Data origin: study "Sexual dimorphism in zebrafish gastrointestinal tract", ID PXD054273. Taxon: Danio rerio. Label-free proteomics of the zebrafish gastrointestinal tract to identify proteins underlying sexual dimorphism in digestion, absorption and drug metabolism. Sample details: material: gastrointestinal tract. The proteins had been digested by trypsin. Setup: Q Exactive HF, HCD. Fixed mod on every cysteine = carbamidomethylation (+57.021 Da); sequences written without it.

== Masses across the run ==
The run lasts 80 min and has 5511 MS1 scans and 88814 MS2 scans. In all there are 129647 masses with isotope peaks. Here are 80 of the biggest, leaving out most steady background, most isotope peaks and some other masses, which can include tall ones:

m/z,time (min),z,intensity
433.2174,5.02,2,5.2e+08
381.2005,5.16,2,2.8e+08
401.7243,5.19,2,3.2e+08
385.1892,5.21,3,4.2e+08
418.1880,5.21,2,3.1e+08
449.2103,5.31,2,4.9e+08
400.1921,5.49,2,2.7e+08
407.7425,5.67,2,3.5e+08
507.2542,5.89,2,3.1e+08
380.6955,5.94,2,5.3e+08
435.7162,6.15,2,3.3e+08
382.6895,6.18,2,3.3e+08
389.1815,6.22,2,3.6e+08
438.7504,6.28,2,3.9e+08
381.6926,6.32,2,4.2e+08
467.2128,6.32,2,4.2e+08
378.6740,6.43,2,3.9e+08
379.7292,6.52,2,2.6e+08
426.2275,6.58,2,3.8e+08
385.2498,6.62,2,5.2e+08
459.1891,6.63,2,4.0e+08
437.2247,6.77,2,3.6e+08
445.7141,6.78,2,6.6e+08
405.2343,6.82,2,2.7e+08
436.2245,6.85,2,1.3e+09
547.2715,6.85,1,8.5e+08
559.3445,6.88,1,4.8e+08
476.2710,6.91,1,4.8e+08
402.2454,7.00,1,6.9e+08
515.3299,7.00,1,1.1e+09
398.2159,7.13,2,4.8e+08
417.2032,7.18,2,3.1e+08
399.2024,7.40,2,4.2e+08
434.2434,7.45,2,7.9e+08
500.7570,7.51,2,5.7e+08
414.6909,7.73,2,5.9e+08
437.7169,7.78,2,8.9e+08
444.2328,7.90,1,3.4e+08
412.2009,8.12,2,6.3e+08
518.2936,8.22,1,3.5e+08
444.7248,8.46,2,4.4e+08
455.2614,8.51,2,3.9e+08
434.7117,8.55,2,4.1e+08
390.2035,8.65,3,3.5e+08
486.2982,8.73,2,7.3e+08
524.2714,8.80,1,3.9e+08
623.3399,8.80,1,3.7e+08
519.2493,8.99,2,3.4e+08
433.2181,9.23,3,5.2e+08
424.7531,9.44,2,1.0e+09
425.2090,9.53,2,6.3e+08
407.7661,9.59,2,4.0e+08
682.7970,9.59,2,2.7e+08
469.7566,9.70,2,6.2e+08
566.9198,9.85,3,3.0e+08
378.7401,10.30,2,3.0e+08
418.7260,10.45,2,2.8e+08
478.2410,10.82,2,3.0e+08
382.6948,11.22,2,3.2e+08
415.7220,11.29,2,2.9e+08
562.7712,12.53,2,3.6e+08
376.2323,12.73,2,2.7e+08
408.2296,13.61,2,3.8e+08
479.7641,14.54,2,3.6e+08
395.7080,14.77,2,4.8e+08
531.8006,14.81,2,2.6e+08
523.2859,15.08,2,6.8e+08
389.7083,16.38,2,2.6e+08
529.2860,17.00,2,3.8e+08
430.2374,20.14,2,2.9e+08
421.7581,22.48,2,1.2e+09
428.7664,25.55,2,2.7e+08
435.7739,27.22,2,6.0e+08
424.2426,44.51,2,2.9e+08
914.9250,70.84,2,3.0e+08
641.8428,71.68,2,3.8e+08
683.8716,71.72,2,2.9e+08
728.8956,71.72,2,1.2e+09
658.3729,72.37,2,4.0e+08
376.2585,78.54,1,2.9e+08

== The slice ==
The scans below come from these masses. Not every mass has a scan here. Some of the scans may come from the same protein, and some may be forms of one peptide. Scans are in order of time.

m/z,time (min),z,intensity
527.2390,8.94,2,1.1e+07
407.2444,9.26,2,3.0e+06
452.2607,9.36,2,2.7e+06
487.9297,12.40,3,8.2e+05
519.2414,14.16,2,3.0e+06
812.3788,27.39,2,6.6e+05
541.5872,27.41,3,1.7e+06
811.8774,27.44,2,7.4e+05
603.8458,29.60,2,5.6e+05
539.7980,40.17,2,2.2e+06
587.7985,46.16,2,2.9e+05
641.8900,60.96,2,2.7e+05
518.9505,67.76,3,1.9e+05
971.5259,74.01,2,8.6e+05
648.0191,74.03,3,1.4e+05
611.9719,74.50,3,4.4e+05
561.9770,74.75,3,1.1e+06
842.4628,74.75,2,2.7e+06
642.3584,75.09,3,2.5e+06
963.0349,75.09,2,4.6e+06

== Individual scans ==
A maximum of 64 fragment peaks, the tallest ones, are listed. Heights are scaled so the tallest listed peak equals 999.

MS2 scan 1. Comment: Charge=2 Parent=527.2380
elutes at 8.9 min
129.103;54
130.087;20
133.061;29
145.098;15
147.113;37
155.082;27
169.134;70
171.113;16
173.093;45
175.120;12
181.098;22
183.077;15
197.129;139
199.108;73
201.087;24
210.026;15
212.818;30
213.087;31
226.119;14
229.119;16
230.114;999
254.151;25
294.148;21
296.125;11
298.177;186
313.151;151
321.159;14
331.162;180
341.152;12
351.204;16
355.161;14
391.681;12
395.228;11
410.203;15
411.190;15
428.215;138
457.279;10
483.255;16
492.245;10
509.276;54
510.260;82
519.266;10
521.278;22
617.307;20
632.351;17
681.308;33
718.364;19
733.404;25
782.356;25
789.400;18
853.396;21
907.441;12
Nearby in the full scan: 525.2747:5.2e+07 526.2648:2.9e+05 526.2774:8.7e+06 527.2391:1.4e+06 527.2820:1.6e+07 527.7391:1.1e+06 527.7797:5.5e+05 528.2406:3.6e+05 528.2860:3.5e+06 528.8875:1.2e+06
ID: EAATCNLM[Oxidation]K
Estimated confidence: 90%
Protein: Protein phosphatase 2, regulatory subunit A, beta a (ppp2r1ba, A5PMV7)
Fragment annotation: 129.103 y1-H2O, 130.087 y1-NH3, 147.113 y1, 173.093 a2, 183.077 b2-H2O, 201.087 b2, 294.148 y2, 355.161 b4-H2O, 391.681 y6²⁺, 457.279 y4-CH4SO, 521.278 y4, 617.307 y5-CH4SO, 681.308 y5, 782.356 y6, 853.396 y7

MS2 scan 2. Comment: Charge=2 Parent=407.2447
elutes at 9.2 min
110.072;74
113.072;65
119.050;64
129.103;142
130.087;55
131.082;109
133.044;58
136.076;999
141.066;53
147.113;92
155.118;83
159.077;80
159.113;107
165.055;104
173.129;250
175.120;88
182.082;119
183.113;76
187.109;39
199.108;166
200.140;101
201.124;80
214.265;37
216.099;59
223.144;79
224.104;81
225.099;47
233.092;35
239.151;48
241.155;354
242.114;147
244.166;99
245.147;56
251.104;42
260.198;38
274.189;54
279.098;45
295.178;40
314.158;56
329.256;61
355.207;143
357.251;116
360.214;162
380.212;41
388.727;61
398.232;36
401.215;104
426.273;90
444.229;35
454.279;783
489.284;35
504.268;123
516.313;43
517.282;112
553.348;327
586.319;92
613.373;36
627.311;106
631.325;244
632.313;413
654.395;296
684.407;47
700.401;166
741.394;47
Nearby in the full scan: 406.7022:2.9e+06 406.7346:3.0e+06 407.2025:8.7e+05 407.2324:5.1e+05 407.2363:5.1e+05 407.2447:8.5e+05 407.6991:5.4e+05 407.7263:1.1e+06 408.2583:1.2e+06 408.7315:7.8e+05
ID: ISQIQPK
Estimated confidence: 90%
Protein: Acetoacetyl-CoA synthetase (aacs, A3QK15)
Fragment annotation: 129.103 y1-H2O, 130.087 y1-NH3, 147.113 y1, 173.129 a2, 183.113 b2-H2O, 201.124 b2, 244.166 y2, 613.373 y5, 700.401 y6

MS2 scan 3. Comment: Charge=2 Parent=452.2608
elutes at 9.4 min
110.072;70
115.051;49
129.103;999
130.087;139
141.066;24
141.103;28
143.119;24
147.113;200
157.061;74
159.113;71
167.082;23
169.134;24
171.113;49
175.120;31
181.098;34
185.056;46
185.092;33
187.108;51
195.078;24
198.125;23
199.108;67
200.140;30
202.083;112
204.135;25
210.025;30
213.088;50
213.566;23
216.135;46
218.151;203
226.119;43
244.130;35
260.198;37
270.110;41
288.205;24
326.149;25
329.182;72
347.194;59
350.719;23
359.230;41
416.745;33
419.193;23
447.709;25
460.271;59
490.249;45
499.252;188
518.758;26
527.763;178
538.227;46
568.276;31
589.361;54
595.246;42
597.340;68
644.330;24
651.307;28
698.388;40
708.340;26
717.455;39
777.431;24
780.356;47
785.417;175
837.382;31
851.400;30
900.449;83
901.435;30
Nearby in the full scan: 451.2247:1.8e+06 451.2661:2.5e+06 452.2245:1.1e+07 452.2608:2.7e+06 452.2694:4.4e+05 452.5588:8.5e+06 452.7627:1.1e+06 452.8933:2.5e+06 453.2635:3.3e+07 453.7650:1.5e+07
ID: ADKESILK
Estimated confidence: 80%
Competing matches: something unlisted, probability 20%
Protein: Potassium channel subfamily K member 5a (kcnk5a, A0A8M1N7Z0), if the peptide is right
Fragment annotation: 129.103 y1-H2O, 130.087 y1-NH3, 147.113 y1, 260.198 y2, 350.719 y6-NH3²⁺, 359.230 y6²⁺, 416.745 y7²⁺, 589.361 y5, 644.330 b6, 717.455 y6

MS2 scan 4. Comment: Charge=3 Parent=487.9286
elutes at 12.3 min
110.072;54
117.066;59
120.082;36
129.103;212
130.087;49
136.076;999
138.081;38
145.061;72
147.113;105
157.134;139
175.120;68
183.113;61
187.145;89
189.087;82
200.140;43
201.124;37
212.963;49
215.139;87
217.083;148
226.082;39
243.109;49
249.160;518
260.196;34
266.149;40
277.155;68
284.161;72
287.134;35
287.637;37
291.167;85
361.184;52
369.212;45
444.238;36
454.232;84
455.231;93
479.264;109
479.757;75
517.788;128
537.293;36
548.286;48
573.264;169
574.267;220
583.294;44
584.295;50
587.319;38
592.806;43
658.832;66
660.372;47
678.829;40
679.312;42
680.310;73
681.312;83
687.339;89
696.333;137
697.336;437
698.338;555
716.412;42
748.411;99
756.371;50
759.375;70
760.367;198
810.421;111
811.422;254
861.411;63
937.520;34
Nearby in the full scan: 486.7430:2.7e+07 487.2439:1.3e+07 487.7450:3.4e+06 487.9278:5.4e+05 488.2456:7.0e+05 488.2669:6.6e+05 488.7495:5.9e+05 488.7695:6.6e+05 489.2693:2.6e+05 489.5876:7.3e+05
ID: AIENPPHTTTGPVK
Estimated confidence: 90%
Protein: Gem (nuclear organelle)-associated protein 5 (gemin5, E9QH84)
Fragment annotation: 110.072 imm H, 129.103 y1-H2O, 130.087 y1-NH3, 147.113 y1, 157.134 a2, 517.788 y10²⁺, 759.375 b7, 937.520 y9

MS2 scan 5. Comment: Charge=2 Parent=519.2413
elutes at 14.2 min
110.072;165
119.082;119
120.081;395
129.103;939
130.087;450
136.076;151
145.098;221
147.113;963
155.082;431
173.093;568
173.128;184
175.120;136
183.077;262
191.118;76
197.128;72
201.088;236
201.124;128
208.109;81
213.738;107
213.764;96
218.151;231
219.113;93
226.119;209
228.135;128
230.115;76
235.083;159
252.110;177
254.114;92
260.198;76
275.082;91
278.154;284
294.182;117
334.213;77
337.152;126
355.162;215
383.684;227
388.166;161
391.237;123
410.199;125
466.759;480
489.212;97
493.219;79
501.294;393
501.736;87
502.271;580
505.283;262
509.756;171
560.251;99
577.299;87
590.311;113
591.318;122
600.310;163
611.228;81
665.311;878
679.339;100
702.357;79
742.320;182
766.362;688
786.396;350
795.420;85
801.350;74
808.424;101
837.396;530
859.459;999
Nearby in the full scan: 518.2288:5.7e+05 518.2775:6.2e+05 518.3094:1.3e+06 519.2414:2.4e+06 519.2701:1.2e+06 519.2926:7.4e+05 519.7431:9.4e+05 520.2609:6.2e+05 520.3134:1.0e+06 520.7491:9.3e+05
Compared with scan 1, the neutral mass is about 15.99 Da lighter. Shared peaks include scan 1's b2 and y1. Shifted by that mass, divided by the ion's charge: scan 1's y2 to 278.154, y4 to 505.283, y5 to 665.311, y6 to 766.362, y6²⁺ to 383.684.
ID: EAATCNLMK
Estimated confidence: 99%
Protein: Protein phosphatase 2, regulatory subunit A, beta a (ppp2r1ba, A5PMV7)
Fragment annotation: 129.103 y1-H2O, 130.087 y1-NH3, 147.113 y1, 173.093 a2, 183.077 b2-H2O, 201.088 b2, 254.114 b3-H2O, 278.154 y2, 355.162 b4-H2O, 383.684 y6²⁺, 388.166 int. CNL, 391.237 y3, 410.199 y7-H2O²⁺, 489.212 int. TCNL, 505.283 y4, 665.311 y5, 742.320 b7-H2O, 766.362 y6, 837.396 y7

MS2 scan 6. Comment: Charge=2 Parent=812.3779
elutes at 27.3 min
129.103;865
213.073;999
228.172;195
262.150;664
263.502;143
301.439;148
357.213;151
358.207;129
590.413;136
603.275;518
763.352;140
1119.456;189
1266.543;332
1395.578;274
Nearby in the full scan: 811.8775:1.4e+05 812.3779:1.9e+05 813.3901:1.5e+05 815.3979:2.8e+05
ID: VKEFCENLPEDSR as its M+1 isotope
Estimated confidence: 90%
Protein: Protein phosphatase 2, regulatory subunit A, beta a (ppp2r1ba, A5PMV7)
Fragment annotation: 228.172 b2, 262.150 y2, 357.213 b3, 603.275 y5, 1119.456 y9, 1266.543 y10, 1395.578 y11

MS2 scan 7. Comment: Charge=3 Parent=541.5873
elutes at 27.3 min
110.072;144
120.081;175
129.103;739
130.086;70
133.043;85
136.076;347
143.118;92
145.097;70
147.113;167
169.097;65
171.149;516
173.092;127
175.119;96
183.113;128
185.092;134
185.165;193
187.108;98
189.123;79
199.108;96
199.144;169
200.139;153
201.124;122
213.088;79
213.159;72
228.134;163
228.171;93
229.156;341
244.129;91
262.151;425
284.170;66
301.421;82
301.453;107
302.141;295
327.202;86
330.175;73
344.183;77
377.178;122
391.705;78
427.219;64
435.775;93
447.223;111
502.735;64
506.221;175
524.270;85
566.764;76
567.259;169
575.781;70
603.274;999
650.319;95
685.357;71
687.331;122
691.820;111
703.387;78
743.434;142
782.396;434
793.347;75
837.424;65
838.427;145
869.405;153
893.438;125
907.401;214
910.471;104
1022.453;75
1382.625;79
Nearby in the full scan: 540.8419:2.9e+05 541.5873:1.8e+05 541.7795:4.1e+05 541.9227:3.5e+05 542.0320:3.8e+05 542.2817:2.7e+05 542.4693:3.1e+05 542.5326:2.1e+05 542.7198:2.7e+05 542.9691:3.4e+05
ID: VKEFCENLPEDSR
Estimated confidence: 99%
Protein: Protein phosphatase 2, regulatory subunit A, beta a (ppp2r1ba, A5PMV7)
Fragment annotation: 120.081 imm F, 133.043 imm C(cam), 175.119 y1, 228.171 b2, 244.129 b4-NH3²⁺, 262.151 y2, 302.141 y5²⁺, 377.178 y3, 506.221 y4, 603.274 y5, 907.401 b7

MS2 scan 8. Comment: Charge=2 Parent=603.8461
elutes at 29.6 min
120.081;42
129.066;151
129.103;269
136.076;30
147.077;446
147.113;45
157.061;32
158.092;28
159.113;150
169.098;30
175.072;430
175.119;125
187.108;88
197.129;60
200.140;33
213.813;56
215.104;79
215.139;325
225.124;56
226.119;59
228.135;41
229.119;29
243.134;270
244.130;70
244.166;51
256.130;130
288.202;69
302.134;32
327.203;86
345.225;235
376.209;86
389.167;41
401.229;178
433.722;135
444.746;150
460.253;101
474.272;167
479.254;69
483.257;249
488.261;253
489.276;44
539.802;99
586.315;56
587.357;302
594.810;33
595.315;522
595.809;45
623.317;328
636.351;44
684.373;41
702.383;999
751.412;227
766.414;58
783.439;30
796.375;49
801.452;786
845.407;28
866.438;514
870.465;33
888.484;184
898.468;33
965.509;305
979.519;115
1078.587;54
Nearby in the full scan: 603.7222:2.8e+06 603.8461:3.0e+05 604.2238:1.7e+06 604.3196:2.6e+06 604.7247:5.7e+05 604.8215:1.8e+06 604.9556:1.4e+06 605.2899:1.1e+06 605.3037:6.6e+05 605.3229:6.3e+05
ID: KVNVTVDYIR
Estimated confidence: 90%
Protein: Staphylococcal nuclease domain-containing protein 1 (snd1, Q7ZT42)
Fragment annotation: 136.076 imm Y, 158.092 y1-NH3, 175.119 y1, 288.202 y2, 460.253 b8²⁺, 539.802 y9²⁺, 766.414 y6, 979.519 y8, 1078.587 y9
Looks chimeric with: ELVDKYDGLR [z=2] - 243.134 b2, 345.225 y3, 623.317 y5, 751.412 y6, 866.438 y7, 965.509 y8

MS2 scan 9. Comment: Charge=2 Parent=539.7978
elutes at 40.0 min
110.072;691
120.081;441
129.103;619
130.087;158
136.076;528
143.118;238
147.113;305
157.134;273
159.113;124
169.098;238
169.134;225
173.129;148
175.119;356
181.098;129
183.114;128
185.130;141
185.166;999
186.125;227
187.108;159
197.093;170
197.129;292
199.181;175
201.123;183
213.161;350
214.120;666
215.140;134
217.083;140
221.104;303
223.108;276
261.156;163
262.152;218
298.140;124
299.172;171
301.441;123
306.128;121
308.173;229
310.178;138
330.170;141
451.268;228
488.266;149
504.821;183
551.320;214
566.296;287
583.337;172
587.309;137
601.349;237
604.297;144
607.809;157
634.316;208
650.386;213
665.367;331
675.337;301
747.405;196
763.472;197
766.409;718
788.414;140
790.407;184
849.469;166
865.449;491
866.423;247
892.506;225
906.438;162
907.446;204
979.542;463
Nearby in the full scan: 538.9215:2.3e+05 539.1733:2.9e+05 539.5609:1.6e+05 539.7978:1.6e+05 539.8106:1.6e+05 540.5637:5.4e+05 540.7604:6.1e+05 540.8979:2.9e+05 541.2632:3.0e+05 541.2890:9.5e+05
ID: VNVTVDYIR
Estimated confidence: 95%
Protein: Staphylococcal nuclease domain-containing protein 1 (snd1, Q7ZT42)
Fragment annotation: 136.076 imm Y, 175.119 y1, 186.125 a2, 197.093 b2-NH3, 214.120 b2, 451.268 y3, 566.296 y4, 665.367 y5, 766.409 y6

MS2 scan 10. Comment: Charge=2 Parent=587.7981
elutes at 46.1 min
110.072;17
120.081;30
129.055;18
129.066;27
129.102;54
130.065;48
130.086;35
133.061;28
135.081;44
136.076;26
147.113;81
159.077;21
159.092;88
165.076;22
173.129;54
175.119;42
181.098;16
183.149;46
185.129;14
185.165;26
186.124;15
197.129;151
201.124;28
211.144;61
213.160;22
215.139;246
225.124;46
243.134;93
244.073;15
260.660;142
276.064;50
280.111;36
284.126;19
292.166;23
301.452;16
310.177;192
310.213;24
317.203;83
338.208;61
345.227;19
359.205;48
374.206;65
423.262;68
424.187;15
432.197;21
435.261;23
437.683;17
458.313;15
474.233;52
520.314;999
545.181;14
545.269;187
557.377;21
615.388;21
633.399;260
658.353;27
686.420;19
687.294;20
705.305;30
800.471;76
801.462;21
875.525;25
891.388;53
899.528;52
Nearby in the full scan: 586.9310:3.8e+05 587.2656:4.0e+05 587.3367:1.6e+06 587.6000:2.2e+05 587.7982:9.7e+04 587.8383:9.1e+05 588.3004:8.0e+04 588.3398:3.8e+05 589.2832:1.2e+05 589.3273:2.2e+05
ID: DCVNEVIGIR
Estimated confidence: 90%
Protein: Protein phosphatase 2, regulatory subunit A, beta a (ppp2r1ba, A5PMV7)
Fragment annotation: 175.119 y1, 276.064 b2, 345.227 y3, 458.313 y4, 557.377 y5, 686.420 y6, 800.471 y7, 899.528 y8

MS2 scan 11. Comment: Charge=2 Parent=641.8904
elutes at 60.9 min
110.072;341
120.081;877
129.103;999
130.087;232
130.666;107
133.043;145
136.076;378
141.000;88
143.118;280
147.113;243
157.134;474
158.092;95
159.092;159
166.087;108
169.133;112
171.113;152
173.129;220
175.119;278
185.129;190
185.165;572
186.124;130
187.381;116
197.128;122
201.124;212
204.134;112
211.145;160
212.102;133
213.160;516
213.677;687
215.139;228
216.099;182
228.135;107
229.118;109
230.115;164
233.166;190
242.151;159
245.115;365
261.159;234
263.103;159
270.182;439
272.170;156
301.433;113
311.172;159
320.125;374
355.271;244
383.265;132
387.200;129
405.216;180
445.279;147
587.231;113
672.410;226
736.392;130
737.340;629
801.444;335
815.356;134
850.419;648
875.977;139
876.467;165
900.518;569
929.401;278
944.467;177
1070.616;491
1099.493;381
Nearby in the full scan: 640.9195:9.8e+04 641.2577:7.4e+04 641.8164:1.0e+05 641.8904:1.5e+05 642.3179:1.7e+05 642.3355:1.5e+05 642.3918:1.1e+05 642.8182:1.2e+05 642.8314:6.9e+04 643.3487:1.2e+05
ID: IVGIVEAGVGAIGK
Estimated confidence: 99%
Protein: Uncharacterized protein isoform X1 (si:ch73-15n24.1, A0AB32TCK7)
Fragment annotation: 129.103 y1-H2O, 130.087 y1-NH3, 147.113 y1, 185.165 a2, 186.124 y2-H2O, 204.134 y2, 213.160 b2, 228.135 int. AGV, 242.151 int. GAI, 270.182 b3, 355.271 a4, 383.265 b4, 445.279 y5, 672.410 y8, 801.444 y9, 900.518 y10, 1070.616 y12

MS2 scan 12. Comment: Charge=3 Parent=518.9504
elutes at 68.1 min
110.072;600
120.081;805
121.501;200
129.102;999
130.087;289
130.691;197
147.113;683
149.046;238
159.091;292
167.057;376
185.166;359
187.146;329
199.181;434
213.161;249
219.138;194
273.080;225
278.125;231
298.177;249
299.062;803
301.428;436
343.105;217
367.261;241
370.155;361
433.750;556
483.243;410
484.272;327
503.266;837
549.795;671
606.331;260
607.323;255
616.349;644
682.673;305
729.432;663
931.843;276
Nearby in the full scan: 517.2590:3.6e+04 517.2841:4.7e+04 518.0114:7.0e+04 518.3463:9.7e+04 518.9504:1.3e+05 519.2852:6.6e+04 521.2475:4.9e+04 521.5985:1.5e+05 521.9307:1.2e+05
ID: ETIIMTHILPCVK
Estimated confidence: 99%
Protein: Protein phosphatase 2, regulatory subunit A, beta a (ppp2r1ba, A5PMV7)
Fragment annotation: 110.072 imm H, 129.102 y1-H2O, 130.087 y1-NH3, 147.113 y1, 370.155 int. MTH, 433.750 y7²⁺, 484.272 y8²⁺, 503.266 y4, 549.795 y9²⁺, 606.331 y10²⁺, 616.349 y5, 729.432 y6

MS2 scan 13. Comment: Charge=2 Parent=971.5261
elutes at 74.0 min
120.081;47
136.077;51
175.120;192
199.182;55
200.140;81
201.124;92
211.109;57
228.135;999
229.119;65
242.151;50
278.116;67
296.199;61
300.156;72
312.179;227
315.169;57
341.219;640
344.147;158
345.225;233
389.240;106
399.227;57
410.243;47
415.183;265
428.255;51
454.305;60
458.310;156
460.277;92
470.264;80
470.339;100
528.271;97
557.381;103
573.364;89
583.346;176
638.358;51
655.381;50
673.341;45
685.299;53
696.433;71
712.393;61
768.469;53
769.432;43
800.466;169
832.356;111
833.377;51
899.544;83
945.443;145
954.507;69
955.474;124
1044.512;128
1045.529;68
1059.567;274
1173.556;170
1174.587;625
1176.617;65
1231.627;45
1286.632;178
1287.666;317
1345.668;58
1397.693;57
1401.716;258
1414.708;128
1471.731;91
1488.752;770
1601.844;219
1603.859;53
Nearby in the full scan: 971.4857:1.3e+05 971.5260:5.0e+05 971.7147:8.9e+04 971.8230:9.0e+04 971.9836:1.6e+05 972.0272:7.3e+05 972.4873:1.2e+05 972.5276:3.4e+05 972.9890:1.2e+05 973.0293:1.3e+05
Compared with scan 10, the neutral mass is about 767.46 Da heavier. The peaks in common include that scan's y1, y3, y4, y5, y7 and y8.
ID: LNIISNLDCVNEVIGIR
Estimated confidence: 99%
Protein: Protein phosphatase 2, regulatory subunit A, beta a (ppp2r1ba, A5PMV7)
Fragment annotation: 175.120 y1, 200.140 a2, 201.124 int. IS, 211.109 b2-NH3, 228.135 b2, 315.169 int. ISN, 341.219 b3, 345.225 y3, 399.227 int. EVIG, 428.255 int. NIIS, 454.305 b4, 458.310 y4, 557.381 y5, 638.358 b6-NH3, 655.381 b6, 768.469 b7, 800.466 y7, 899.544 y8, 1059.567 y9, 1174.587 y10, 1287.666 y11, 1401.716 y12, 1471.731 y13-NH3, 1488.752 y13, 1601.844 y14
Looks chimeric with: DIDALQLEVLFEEDHR [z=2] - 229.119 b2, 312.179 y2, 344.147 b3, 415.183 b4, 528.271 b5, 832.356 y6, 945.443 y7, 1044.512 y8, 1173.556 y9, 1414.708 y11

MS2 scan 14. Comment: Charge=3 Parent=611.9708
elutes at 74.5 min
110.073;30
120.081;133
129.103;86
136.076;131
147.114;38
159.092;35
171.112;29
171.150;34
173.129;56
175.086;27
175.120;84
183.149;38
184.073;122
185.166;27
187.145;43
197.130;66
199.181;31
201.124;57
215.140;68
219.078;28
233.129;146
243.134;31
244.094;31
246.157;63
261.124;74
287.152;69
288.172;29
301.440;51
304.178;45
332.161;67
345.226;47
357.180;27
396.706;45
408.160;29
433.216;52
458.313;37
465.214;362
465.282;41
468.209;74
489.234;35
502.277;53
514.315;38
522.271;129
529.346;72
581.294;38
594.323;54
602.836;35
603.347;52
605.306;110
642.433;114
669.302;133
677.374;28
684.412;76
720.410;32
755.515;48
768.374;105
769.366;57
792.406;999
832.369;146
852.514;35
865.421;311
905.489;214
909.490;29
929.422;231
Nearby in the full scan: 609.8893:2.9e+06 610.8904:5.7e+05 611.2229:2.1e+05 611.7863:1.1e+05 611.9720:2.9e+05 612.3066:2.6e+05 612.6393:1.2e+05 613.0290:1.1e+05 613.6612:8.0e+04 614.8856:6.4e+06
ID: FRPLYDIPYM[Oxidation]FEAR
Estimated confidence: 99%
Protein: Staphylococcal nuclease domain-containing protein 1 (snd1, Q7ZT42)
Fragment annotation: 120.081 imm F, 136.076 imm Y, 175.120 y1, 233.129 int. PY-CO, 246.157 y2, 261.124 int. PY, 287.152 b2-NH3, 304.178 b2, 396.706 b6²⁺, 408.160 int. PYM[Oxidation], 433.216 y7-CH4SO²⁺, 465.214 y7²⁺, 489.234 int. PLYD, 514.315 b4, 522.271 y4, 605.306 y5-CH4SO, 669.302 y5, 677.374 b5, 768.374 y6-CH4SO, 792.406 b6, 832.369 y6, 865.421 y7-CH4SO, 905.489 b7, 929.422 y7

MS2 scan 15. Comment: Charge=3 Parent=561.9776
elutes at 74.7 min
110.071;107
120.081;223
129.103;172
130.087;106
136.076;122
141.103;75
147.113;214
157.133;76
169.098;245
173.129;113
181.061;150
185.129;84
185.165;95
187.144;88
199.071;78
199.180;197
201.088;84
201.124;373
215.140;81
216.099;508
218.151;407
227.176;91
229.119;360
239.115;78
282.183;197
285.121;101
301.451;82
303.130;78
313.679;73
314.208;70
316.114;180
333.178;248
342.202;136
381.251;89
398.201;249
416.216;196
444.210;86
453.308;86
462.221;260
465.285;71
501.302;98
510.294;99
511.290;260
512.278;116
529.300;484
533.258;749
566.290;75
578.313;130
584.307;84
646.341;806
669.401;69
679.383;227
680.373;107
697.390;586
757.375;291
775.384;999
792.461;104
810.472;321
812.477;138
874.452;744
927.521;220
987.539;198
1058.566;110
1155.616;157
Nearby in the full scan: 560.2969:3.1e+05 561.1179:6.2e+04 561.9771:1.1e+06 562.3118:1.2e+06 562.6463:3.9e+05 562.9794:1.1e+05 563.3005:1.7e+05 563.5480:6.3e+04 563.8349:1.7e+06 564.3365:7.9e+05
ID: SQSLLPAIVELAEDAK
Estimated confidence: 99%
Protein: Protein phosphatase 2, regulatory subunit A, beta a (ppp2r1ba, A5PMV7)
Fragment annotation: 129.103 y1-H2O, 130.087 y1-NH3, 141.103 int. PA-CO, 147.113 y1, 157.133 int. AI-CO, 169.098 int. PA, 185.129 int. AI, 199.071 b2-NH3, 199.180 int. LL-CO, 201.088 int. AE, 201.124 y2-NH3, 216.099 b2, 218.151 y2, 227.176 int. LL, 229.119 int. VE, 282.183 int. LPA, 285.121 b3-H2O, 303.130 b3, 314.208 int. SLL, 316.114 int. AED, 333.178 y3, 342.202 int. IVE, 381.251 int. PAIV, 398.201 b4-H2O, 416.216 b4, 444.210 y4-H2O, 462.221 y4, 501.302 a5, 510.294 int. PAIVE, 511.290 b5-H2O, 512.278 b5-NH3, 529.300 b5, 533.258 y5, 578.313 y11²⁺, 646.341 y6, 679.383 b7-H2O, 697.390 b7, 757.375 y7-H2O, 775.384 y7, 792.461 b8-H2O, 810.472 b8, 874.452 y8, 987.539 y9, 1058.566 y10, 1155.616 y11

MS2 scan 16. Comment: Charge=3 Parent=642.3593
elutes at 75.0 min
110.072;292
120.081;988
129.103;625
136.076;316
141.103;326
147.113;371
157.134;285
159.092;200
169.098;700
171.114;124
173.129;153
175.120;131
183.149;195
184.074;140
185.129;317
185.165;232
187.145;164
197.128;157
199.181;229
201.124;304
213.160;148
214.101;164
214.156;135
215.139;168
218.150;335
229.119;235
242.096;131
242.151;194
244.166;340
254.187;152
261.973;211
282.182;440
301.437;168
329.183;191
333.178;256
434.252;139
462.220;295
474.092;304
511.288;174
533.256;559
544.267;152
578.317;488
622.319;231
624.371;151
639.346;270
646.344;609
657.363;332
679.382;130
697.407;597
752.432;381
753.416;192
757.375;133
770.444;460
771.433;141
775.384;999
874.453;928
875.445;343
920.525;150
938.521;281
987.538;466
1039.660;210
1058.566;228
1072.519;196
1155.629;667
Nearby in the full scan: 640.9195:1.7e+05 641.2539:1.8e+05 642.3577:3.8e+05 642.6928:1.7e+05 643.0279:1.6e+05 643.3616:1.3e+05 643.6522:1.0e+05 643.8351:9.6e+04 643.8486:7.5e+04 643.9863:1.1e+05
Against scan 15, the neutral mass is about 241.15 Da heavier. The peaks in common include scan 15's y5, y6, y7, y8, y9, y10, y11 and y11²⁺. Shifted by that mass: scan 15's b3 to 544.267 (b5 here), b4 to 657.363 (b6 here), b5 to 770.444 (b7 here), b7 to 938.521 (b9 here).
ID: QLSQSLLPAIVELAEDAK
Estimated confidence: 99%
Protein: Protein phosphatase 2, regulatory subunit A, beta a (ppp2r1ba, A5PMV7)
Fragment annotation: 129.103 y1-H2O, 141.103 int. PA-CO, 147.113 y1, 157.134 int. AI-CO, 169.098 int. PA, 185.129 int. AI, 185.165 int. IV-CO, 201.124 y2-NH3, 213.160 int. IV, 214.156 a2, 218.150 y2, 229.119 int. VE, 242.151 b2, 282.182 int. LPA, 329.183 b3, 333.178 y3, 462.220 y4, 533.256 y5, 544.267 b5, 578.317 y11²⁺, 639.346 b6-H2O, 646.344 y6, 657.363 b6, 752.432 b7-H2O, 753.416 b7-NH3, 757.375 y7-H2O, 770.444 b7, 775.384 y7, 874.453 y8, 920.525 b9-H2O, 938.521 b9, 987.538 y9, 1058.566 y10, 1155.629 y11

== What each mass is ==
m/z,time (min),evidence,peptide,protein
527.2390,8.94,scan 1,EAATCNLM[Oxidation]K,ppp2r1ba
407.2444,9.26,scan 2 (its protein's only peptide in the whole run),ISQIQPK,aacs (rests on one peptide)
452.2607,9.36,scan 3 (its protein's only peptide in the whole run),ADKESILK (uncertain),"kcnk5a, if the peptide is right (rests on one peptide)"
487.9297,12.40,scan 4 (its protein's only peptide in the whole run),AIENPPHTTTGPVK,gemin5 (rests on one peptide)
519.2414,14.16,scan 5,EAATCNLMK,ppp2r1ba
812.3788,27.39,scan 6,VKEFCENLPEDSR as its M+1 isotope,ppp2r1ba
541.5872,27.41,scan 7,VKEFCENLPEDSR,ppp2r1ba
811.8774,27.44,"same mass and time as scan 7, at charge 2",VKEFCENLPEDSR,ppp2r1ba
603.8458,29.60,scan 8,KVNVTVDYIR,snd1
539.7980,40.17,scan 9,VNVTVDYIR,snd1
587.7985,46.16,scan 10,DCVNEVIGIR,ppp2r1ba
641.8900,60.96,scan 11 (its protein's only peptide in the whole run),IVGIVEAGVGAIGK,si:ch73-15n24.1 (rests on one peptide)
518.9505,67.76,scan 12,ETIIMTHILPCVK,ppp2r1ba
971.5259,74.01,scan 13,LNIISNLDCVNEVIGIR,ppp2r1ba
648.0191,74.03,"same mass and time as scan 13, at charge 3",LNIISNLDCVNEVIGIR,ppp2r1ba
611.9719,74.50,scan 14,FRPLYDIPYM[Oxidation]FEAR,snd1
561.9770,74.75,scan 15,SQSLLPAIVELAEDAK,ppp2r1ba
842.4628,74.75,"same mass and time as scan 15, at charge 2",SQSLLPAIVELAEDAK,ppp2r1ba
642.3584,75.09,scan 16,QLSQSLLPAIVELAEDAK,ppp2r1ba
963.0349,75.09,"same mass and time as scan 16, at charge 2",QLSQSLLPAIVELAEDAK,ppp2r1ba

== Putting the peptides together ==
- Scans 1, 5, 6, 7, 10, 12, 13, 15 and 16: 7 peptides of Protein phosphatase 2, regulatory subunit A, beta a (ppp2r1ba, A5PMV7). These scans cover residues 306-331, 382-416 and 460-468 of its 589 residues.
- Scans 8, 9 and 14: 3 peptides of Staphylococcal nuclease domain-containing protein 1 (snd1, Q7ZT42). These scans cover residues 392-405 and 416-425 of its 897 residues.